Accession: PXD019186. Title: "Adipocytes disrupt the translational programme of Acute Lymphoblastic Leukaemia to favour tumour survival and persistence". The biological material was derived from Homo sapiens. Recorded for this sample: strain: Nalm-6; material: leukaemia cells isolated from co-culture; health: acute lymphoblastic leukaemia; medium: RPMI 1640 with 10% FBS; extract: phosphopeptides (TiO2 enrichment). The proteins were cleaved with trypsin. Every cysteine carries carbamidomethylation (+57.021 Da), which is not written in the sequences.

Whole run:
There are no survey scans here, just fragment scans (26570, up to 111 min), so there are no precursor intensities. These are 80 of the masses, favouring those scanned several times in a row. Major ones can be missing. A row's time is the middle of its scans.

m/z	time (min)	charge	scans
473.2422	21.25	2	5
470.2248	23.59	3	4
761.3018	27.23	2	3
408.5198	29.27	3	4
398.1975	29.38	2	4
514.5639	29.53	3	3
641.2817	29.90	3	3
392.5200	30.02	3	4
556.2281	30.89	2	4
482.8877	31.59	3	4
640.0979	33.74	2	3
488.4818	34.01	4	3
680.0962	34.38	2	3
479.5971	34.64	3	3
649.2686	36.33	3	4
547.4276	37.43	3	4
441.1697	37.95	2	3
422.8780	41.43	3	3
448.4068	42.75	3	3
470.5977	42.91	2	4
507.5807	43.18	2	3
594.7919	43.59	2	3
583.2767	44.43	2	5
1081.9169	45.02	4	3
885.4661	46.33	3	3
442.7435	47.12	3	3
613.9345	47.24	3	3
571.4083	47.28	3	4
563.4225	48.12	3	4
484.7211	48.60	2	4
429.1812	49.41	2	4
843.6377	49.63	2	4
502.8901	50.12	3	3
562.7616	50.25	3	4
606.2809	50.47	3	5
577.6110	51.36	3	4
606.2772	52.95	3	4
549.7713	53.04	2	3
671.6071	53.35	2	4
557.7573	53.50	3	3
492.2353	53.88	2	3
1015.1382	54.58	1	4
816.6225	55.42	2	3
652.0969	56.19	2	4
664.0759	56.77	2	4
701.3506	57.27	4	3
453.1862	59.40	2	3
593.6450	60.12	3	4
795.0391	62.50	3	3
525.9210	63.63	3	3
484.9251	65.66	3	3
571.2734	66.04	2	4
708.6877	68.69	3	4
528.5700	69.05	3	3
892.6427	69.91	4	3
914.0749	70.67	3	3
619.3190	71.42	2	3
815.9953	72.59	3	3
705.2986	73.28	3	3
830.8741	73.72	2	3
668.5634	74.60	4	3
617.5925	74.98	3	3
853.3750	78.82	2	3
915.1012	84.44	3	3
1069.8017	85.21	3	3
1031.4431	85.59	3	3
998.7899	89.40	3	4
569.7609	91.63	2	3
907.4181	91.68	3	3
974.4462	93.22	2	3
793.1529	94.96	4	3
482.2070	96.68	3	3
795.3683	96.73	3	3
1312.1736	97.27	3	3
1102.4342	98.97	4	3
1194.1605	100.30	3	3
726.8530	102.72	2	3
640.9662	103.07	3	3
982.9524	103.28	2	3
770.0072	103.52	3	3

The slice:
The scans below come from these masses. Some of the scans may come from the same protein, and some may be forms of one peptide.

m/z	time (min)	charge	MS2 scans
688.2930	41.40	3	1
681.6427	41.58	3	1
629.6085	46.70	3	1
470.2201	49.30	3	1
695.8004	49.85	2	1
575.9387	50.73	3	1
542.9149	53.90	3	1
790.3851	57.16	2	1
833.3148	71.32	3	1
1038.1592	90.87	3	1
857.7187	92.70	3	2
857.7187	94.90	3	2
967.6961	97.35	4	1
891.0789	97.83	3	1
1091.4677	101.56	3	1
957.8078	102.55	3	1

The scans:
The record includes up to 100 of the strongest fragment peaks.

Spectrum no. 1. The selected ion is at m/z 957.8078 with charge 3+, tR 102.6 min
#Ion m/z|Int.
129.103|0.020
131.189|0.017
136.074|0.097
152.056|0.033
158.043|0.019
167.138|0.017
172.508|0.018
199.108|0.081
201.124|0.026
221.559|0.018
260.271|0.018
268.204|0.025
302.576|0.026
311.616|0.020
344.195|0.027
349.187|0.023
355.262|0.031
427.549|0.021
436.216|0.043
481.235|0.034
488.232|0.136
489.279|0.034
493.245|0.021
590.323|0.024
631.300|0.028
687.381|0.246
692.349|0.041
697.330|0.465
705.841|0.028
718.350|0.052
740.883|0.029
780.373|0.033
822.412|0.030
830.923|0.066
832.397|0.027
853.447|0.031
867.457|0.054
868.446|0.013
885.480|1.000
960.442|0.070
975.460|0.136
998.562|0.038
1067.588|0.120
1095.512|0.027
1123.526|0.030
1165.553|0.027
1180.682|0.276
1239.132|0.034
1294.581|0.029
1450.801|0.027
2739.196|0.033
Top candidate: VTPPPGSGPQNQYGNVLS[Phospho]LPTPTSGLGR - fairly high, 90%
Ion assignments:
imm. Y: 136.074
int. TP: 199.108
b2: 201.124
y7²⁺: 344.195
int. PPPG: 349.187
int. PPPGS: 436.216
y5: 489.279
int. VLS[Phospho]L: 493.245
y6: 590.323
y7: 687.381
y9-H2O: 867.457
y9-NH3: 868.446
y9: 885.480
y10: 998.562
y11-H3PO4: 1067.588
y11: 1165.553
y12-H3PO4: 1180.682
y15-H3PO4: 1450.801

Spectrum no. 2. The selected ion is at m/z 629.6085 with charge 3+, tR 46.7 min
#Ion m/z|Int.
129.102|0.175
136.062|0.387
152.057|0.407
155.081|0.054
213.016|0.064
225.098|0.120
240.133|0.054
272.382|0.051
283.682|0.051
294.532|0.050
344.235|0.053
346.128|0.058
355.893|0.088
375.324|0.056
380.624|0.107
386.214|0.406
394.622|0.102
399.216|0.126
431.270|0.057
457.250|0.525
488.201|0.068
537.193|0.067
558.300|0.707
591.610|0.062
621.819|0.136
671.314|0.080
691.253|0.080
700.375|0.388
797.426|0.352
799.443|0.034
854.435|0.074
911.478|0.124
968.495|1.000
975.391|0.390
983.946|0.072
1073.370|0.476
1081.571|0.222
Top candidate: QNS[Phospho]GDSHLGGGPAATAGGPR - low, 55% / QNSGDS[Phospho]HLGGGPAATAGGPR - very low, 35%
Ion assignments for the first candidate:
int. GP: 155.081
b2-H2O: 225.098
int. PAA: 240.133
y4: 386.214
b7-H2O²⁺: 394.622
y9²⁺: 399.216
y5: 457.250
b11-NH3²⁺: 537.193
y6: 558.300
y8: 700.375
y9: 797.426
y10: 854.435
y11: 911.478
y12: 968.495
b11-NH3: 1073.370
y13: 1081.571

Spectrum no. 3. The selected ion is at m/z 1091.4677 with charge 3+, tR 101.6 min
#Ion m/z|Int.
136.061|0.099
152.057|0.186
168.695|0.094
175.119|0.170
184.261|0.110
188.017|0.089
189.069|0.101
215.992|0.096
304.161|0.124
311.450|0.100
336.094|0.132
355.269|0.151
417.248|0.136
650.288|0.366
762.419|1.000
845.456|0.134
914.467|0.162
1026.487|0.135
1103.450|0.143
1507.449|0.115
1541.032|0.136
Top candidate: VSGTLDT[Phospho]PEKTVDSQGPT[Phospho]PVCT[Phospho]PTFLER - very low, 15% / VS[Phospho]GTLDT[Phospho]PEKTVDSQGPTPVCT[Phospho]PTFLER - very low, 10% / VSGTLDT[Phospho]PEKTVDS[Phospho]QGPTPVCT[Phospho]PTFLER - very low, 10% / VS[Phospho]GTLDTPEKTVDSQGPT[Phospho]PVCT[Phospho]PTFLER - very low, 5%
Ion assignments for the first candidate:
y1: 175.119
y2: 304.161
int. GPT[Phospho]: 336.094
y3: 417.248
y10²⁺: 650.288
y6: 762.419
y7-H3PO4: 845.456
y8: 1103.450

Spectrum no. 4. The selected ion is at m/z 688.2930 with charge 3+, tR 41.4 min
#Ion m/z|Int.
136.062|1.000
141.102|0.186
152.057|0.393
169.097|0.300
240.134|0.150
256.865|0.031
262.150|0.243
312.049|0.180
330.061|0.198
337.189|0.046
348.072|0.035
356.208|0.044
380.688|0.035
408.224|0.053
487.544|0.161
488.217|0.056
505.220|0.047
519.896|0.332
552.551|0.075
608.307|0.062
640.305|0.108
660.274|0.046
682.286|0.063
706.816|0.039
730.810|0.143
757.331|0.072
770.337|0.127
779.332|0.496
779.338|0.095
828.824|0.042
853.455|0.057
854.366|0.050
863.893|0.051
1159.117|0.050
Top candidate: APAPAPPPS[Phospho]GSTSCGDRDSR - very low, 30% / APAPAPPPSGSTS[Phospho]CGDRDSR - very low, 25% / APAPAPPPSGS[Phospho]TSCGDRDSR - very low, 20% / APAPAPPPSGST[Phospho]SCGDRDSR - very low, 10%
Ion assignments for the first candidate:
a2: 141.102
b2: 169.097
b3: 240.134
y2: 262.150
b4: 337.189
b5: 408.224
prec-H2O³⁺: 682.286
y14-H3PO4²⁺: 730.810
y15-H3PO4²⁺: 779.338

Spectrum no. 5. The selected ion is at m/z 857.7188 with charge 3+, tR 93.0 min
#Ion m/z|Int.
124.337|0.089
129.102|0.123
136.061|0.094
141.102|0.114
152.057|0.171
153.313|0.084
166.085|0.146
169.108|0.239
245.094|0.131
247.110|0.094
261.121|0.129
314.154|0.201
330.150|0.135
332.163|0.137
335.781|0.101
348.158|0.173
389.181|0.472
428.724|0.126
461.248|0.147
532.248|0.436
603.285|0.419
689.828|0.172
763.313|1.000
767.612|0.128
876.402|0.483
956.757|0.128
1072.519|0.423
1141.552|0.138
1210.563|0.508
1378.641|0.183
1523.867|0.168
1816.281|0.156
Top candidate: VM[Oxidation]TIPYQPMPASS[Phospho]PVICAGGQDR - medium, 80% / VM[Oxidation]TIPYQPMPAS[Phospho]SPVICAGGQDR - very low, 5%
Ion assignments for the first candidate:
b2: 247.110
int. PY: 261.121
b3-H2O: 330.150
b3: 348.158
int. PYQ: 389.181
b4: 461.248
y5: 532.248
y6: 603.285
y7: 763.313
y8: 876.402
y10: 1072.519
y11-H3PO4: 1141.552

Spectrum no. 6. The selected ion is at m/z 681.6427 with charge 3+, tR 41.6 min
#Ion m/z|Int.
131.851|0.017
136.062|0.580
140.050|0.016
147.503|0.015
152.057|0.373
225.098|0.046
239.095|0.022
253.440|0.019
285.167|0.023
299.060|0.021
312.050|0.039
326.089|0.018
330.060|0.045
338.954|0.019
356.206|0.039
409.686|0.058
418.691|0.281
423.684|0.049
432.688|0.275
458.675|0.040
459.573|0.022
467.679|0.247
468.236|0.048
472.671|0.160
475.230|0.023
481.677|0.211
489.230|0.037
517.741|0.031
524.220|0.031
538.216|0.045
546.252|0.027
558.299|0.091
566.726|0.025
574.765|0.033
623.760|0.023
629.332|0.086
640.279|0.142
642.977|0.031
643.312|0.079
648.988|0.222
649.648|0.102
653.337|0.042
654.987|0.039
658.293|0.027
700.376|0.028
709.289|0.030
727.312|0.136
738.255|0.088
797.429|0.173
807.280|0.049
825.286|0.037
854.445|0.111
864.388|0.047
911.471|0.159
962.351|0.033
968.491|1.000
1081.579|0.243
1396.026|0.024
Top candidate: RQNS[Phospho]GDSHLGGGPAATAGGPR - high, 99%
Ion assignments:
int. SH: 225.098
b2: 285.167
b8-H3PO4²⁺: 432.688
b4-H3PO4: 468.236
b8-H2O²⁺: 472.671
b8²⁺: 481.677
b9-H3PO4²⁺: 489.230
b10-H3PO4²⁺: 517.741
b9²⁺: 538.216
b11-H3PO4²⁺: 546.252
y6: 558.299
b10²⁺: 566.726
b12-H3PO4²⁺: 574.765
b12²⁺: 623.760
y7: 629.332
b6-H3PO4: 640.279
prec-H3PO4³⁺: 648.988
y15²⁺: 653.337
y8: 700.376
b7-H3PO4: 727.312
b6: 738.255
y9: 797.429
b7-H2O: 807.280
b7: 825.286
y10: 854.445
y11: 911.471
b8: 962.351
y12: 968.491
y13: 1081.579

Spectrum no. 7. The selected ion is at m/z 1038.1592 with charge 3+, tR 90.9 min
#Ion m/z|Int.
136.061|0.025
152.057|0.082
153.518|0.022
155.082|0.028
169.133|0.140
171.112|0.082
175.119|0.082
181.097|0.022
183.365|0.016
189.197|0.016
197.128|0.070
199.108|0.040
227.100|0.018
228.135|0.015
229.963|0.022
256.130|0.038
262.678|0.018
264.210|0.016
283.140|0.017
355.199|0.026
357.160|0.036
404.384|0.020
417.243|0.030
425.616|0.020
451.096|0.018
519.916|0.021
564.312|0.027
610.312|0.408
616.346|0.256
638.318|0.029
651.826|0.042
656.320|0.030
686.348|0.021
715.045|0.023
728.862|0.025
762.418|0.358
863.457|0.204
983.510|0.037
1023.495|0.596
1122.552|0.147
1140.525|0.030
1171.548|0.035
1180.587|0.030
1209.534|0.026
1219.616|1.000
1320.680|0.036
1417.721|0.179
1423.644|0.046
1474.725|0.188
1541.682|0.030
Top candidate: VSGTLDT[Phospho]PEKTVDSQGPTPVCTPTFLER - low, 50% / VSGTLDTPEKT[Phospho]VDSQGPTPVCTPTFLER - very low, 20% / VS[Phospho]GTLDTPEKTVDSQGPTPVCTPTFLER - very low, 15% / VSGT[Phospho]LDTPEKTVDSQGPTPVCTPTFLER - very low, 15%
Ion assignments for the first candidate:
int. GP: 155.082
int. PV-CO: 169.133
int. PT-CO: 171.112
y1: 175.119
int. PT-H2O: 181.097
int. PV: 197.128
int. PT: 199.108
int. GPT: 256.130
int. QGP: 283.140
int. PEK: 355.199
int. PVC: 357.160
y3: 417.243
y4: 564.312
y10²⁺: 610.312
y11-H2O²⁺: 651.826
b7-H3PO4: 656.320
y13-H2O²⁺: 728.862
y6: 762.418
y7: 863.457
y8: 1023.495
y9: 1122.552
y21-NH3²⁺: 1171.548
b11: 1209.534
y10: 1219.616
y11: 1320.680
y12: 1417.721
b13: 1423.644
y13: 1474.725

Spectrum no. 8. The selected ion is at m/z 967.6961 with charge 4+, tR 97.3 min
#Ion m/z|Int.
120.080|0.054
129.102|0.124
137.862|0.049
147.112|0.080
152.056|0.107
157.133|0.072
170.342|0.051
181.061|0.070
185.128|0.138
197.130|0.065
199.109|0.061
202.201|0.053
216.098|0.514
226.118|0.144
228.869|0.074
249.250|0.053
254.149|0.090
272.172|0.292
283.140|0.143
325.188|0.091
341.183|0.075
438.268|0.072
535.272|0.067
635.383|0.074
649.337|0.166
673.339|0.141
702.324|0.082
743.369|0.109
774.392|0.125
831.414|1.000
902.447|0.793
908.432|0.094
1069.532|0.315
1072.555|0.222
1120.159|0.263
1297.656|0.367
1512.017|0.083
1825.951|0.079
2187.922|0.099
Top candidate: ALASIYS[Phospho]PDHSSNNFSSSPSTPVGSPQGLAGTSQWPR - very low, 20% / ALASIYSPDHSSNNFSSS[Phospho]PSTPVGSPQGLAGTSQWPR - very low, 20% / ALASIYSPDHSSNNFSSSPST[Phospho]PVGSPQGLAGTSQWPR - very low, 10% / ALAS[Phospho]IYSPDHSSNNFSSSPSTPVGSPQGLAGTSQWPR - very low, 5%
Ion assignments for the first candidate:
imm. F: 120.080
a2: 157.133
b2: 185.128
int. PV: 197.130
int. TP: 199.109
int. SQ: 216.098
int. PQ: 226.118
int. PVG: 254.149
y2: 272.172
int. PQG: 283.140
b4-H2O: 325.188
int. PVGS: 341.183
b5-H2O: 438.268
y12²⁺: 649.337
y5: 673.339
y6: 774.392
y7: 831.414
y8: 902.447
y10: 1072.555
y12: 1297.656

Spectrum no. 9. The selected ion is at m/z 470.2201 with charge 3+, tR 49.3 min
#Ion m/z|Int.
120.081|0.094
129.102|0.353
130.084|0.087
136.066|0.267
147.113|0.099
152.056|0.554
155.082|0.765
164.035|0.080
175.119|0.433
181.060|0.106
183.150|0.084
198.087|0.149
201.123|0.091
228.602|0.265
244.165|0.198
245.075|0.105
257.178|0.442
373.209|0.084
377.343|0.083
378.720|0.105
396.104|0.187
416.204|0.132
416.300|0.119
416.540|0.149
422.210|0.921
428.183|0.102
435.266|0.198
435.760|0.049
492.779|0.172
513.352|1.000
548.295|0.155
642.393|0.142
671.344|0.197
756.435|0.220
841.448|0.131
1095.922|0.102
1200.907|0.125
Top candidate: S[Phospho]QEDLNEPIKR - high, 99%
Ion assignments:
y1: 175.119
b2-H3PO4: 198.087
y4²⁺: 257.178
y6²⁺: 378.720
y3: 416.300
y7²⁺: 435.266
y8²⁺: 492.779
y4: 513.352
y9-H2O²⁺: 548.295
y5: 642.393
y6: 756.435

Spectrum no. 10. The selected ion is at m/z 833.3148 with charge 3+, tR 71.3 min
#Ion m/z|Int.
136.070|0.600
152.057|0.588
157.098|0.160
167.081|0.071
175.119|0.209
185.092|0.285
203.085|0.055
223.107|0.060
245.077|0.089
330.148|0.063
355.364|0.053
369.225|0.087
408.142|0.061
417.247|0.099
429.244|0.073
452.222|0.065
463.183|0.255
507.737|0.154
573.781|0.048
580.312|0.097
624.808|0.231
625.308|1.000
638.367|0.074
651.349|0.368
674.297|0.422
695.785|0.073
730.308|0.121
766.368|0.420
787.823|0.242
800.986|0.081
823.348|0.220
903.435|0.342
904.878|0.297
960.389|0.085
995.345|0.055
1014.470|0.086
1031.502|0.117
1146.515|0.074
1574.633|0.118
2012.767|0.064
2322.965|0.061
Top candidate: PSYDEYADS[Phospho]DEDQHDAYLER - high, 99%
Ion assignments:
a2: 157.098
b2-H2O: 167.081
y1: 175.119
b2: 185.092
int. DE: 245.077
b3-H2O: 330.148
int. YDE: 408.142
y3: 417.247
y7²⁺: 452.222
b4: 463.183
y8-NH3²⁺: 507.737
y4: 580.312
y5: 651.349
y12-H3PO4²⁺: 730.308
y6: 766.368
y13-H3PO4²⁺: 787.823
y14-H3PO4²⁺: 823.348
y7: 903.435
y15-H3PO4²⁺: 904.878
y8-NH3: 1014.470
y8: 1031.502
y9: 1146.515
y13-H3PO4: 1574.633

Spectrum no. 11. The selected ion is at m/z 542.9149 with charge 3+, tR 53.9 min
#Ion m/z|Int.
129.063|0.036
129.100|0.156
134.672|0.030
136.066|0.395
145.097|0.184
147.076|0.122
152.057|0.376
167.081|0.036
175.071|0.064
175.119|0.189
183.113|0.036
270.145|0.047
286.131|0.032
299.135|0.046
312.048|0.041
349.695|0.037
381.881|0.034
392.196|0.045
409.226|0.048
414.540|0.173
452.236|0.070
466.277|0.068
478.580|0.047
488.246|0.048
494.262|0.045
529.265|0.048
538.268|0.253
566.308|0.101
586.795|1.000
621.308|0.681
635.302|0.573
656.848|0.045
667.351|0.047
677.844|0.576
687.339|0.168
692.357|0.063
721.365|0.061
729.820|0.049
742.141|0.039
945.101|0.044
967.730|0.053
Top candidate: SSLS[Phospho]PTMRPGTGAER - high, 99%
Ion assignments:
a2: 147.076
b2: 175.071
y1: 175.119
b3-H2O: 270.145
y10-H2O²⁺: 529.265
y10²⁺: 538.268
y11²⁺: 586.795
y12-H3PO4²⁺: 621.308
y13-H3PO4²⁺: 677.844
y7: 687.339
y14-H3PO4²⁺: 721.365

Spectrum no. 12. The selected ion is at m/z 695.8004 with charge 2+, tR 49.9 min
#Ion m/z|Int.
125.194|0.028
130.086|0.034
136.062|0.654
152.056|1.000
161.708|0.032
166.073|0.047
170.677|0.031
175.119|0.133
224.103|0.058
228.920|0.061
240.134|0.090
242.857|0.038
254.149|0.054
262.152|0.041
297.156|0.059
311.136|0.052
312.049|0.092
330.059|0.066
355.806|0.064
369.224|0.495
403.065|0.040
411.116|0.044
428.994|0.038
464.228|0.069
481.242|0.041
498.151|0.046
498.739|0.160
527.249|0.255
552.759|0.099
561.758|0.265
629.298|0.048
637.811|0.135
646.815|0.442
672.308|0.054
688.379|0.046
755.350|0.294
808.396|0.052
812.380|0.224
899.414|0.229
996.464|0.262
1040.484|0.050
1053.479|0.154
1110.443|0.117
Top candidate: GLS[Phospho]GPSGPGHMASR - high, 99%
Ion assignments:
y1: 175.119
b3-H3PO4: 240.134
y2: 262.152
b4-H3PO4: 297.156
y4: 464.228
b6-H3PO4: 481.242
y10²⁺: 498.739
y11²⁺: 527.249
y12-H3PO4²⁺: 561.758
prec-H3PO4²⁺: 646.815
y7: 755.350
y8: 812.380
y9: 899.414
y10: 996.464
y11: 1053.479

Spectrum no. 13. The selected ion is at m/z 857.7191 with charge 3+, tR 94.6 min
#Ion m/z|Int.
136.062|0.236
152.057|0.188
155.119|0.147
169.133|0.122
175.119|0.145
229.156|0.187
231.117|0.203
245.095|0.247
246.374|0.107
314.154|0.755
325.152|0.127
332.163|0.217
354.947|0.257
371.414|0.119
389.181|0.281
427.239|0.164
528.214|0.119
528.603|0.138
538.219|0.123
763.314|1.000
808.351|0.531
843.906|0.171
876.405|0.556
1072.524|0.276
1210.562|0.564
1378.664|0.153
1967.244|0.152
Top candidate: VMTIPYQPM[Oxidation]PASS[Phospho]PVICAGGQDR - medium, 65% / VMTIPYQPM[Oxidation]PAS[Phospho]SPVICAGGQDR - very low, 15% / VMTIPY[Phospho]QPM[Oxidation]PASSPVICAGGQDR - very low, 10%
Ion assignments for the first candidate:
y1: 175.119
b2: 231.117
int. PM[Oxidation]: 245.095
b3-H2O: 314.154
b3: 332.163
int. PYQ: 389.181
b4-H2O: 427.239
y7: 763.314
y8: 876.405
y10: 1072.524

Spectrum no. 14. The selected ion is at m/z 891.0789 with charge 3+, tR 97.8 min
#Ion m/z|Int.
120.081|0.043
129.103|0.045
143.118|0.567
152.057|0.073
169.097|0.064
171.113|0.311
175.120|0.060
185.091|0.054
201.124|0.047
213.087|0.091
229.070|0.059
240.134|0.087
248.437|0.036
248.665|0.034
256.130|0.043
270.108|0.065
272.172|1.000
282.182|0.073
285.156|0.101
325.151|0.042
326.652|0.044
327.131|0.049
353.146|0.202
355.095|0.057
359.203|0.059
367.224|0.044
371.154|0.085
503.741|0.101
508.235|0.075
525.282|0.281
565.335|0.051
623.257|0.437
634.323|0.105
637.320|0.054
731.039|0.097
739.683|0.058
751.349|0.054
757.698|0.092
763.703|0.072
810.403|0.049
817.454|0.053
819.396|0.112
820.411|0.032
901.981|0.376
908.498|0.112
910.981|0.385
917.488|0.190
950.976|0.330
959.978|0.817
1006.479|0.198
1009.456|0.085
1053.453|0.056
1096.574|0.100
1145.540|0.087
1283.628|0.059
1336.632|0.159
Top candidate: GLNPDGTPALSTLGGFS[Phospho]PASKPSS[Phospho]PR - low, 50% / GLNPDGTPALSTLGGFS[Phospho]PASKPS[Phospho]SPR - very low, 25%
Ion assignments for the first candidate:
imm. F: 120.081
a2: 143.118
int. PA: 169.097
b2: 171.113
y1: 175.120
int. PS: 185.091
int. LS: 201.124
int. PD: 213.087
int. GTP: 256.130
int. PDG: 270.108
y2: 272.172
int. PAL: 282.182
b3: 285.156
int. NPD: 327.131
int. PDGT: 371.154
y9²⁺: 503.741
y5-H3PO4: 525.282
y5: 623.257
y6: 751.349
y16-H3PO4²⁺: 819.396
y9-H3PO4: 908.498
y19-H3PO4²⁺: 959.978
y9: 1006.479

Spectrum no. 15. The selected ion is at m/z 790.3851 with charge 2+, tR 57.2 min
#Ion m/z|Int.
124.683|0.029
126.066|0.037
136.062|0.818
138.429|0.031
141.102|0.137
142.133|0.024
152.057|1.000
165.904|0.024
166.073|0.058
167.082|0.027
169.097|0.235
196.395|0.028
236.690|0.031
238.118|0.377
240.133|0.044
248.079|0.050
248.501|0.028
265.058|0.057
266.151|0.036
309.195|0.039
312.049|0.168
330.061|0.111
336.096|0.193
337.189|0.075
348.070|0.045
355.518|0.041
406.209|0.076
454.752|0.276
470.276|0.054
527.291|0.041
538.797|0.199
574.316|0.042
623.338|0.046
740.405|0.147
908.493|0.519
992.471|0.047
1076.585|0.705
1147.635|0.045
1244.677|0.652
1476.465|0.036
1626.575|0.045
Top candidate: S[Phospho]PAPAPAPAAAAGPPTR - high, 99%
Ion assignments:
int. PA-CO: 141.102
b2-H3PO4: 167.082
int. PA: 169.097
b3-H3PO4: 238.118
int. APA: 240.133
b2: 265.058
int. PAP: 266.151
b3: 336.096
int. PAPA: 337.189
b5-H3PO4: 406.209
y10²⁺: 454.752
y4: 470.276
y5: 527.291
y12²⁺: 538.797
y13²⁺: 574.316
y8: 740.405
y10: 908.493
y12: 1076.585
y14: 1244.677

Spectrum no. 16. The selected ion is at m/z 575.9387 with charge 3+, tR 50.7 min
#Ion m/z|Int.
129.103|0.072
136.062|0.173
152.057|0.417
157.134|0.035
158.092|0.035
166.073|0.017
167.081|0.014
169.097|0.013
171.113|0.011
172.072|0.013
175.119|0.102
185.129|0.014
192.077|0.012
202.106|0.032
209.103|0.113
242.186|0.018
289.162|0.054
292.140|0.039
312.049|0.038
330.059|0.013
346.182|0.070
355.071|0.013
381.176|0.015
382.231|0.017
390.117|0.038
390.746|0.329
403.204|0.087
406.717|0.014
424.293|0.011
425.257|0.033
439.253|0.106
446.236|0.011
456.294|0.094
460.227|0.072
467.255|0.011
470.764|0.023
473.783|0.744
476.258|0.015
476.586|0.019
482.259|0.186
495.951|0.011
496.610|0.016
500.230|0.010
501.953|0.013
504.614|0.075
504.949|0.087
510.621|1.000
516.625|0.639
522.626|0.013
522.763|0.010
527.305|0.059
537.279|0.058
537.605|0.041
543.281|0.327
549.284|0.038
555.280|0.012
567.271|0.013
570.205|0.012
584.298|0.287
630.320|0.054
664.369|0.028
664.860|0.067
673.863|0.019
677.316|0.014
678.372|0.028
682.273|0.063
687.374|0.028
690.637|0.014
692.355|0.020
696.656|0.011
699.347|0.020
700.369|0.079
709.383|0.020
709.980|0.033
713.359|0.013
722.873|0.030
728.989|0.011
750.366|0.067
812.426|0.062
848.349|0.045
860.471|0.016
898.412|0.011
Top candidate: LACRT[Phospho]PS[Phospho]PARPALR - fairly high, 90%
Ion assignments:
a2: 157.134
y1-NH3: 158.092
y1: 175.119
b2: 185.129
y7-NH3²⁺: 382.231
y7²⁺: 390.746
y8-H3PO4²⁺: 425.257
y4: 456.294
y9-H3PO4²⁺: 473.783
prec-H3PO4³⁺: 543.281
b5-H3PO4: 584.298
b5: 682.273
b7-H3PO4: 848.349

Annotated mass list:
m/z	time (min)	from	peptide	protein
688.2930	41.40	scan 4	APAPAPPPS[Phospho]GSTSCGDRDSR (site uncertain)	SCAF1
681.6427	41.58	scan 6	RQNS[Phospho]GDSHLGGGPAATAGGPR	SCML4
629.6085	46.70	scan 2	QNS[Phospho]GDSHLGGGPAATAGGPR (site uncertain)	SCML4
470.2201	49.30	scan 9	S[Phospho]QEDLNEPIKR	CLASP1
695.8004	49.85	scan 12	GLS[Phospho]GPSGPGHMASR	SAFB2
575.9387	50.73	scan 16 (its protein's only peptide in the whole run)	LACRT[Phospho]PS[Phospho]PARPALR	CDT1 (rests on one peptide)
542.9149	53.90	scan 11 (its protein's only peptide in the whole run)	SSLS[Phospho]PTMRPGTGAER	PRPF40A (or a close relative) (rests on one peptide)
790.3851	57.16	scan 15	S[Phospho]PAPAPAPAAAAGPPTR	SCAF1
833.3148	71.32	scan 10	PSYDEYADS[Phospho]DEDQHDAYLER	SSRP1
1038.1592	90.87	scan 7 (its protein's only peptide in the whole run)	VSGTLDT[Phospho]PEKTVDSQGPTPVCTPTFLER (site uncertain)	NIFK (rests on one peptide)
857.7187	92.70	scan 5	VM[Oxidation]TIPYQPMPASS[Phospho]PVICAGGQDR (site uncertain)	PCBP1
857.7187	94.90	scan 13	VMTIPYQPM[Oxidation]PASS[Phospho]PVICAGGQDR (site uncertain)	PCBP1
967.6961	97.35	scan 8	ALASIYS[Phospho]PDHSSNNFSSSPSTPVGSPQGLAGTSQWPR (only a guess)	TCF3, if the peptide is right
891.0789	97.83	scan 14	GLNPDGTPALSTLGGFS[Phospho]PASKPSS[Phospho]PR (uncertain)	CCNL1, if the peptide is right
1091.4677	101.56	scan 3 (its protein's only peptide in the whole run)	VSGTLDT[Phospho]PEKTVDSQGPT[Phospho]PVCT[Phospho]PTFLER (only a guess)	NIFK, if the peptide is right (rests on one peptide)
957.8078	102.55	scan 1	VTPPPGSGPQNQYGNVLS[Phospho]LPTPTSGLGR	CD19

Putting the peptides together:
- Scans 2 and 6: 2 peptides of Sex comb on midleg-like protein 4 (SCML4, Q8N228). These scans cover residues 271-291 of its 414 residues.
- Scans 4 and 15: 2 peptides of Splicing factor, arginine/serine-rich 19 (SCAF1, Q9H7N4). These scans cover residues 500-516 and 662-681 of its 1312 residues.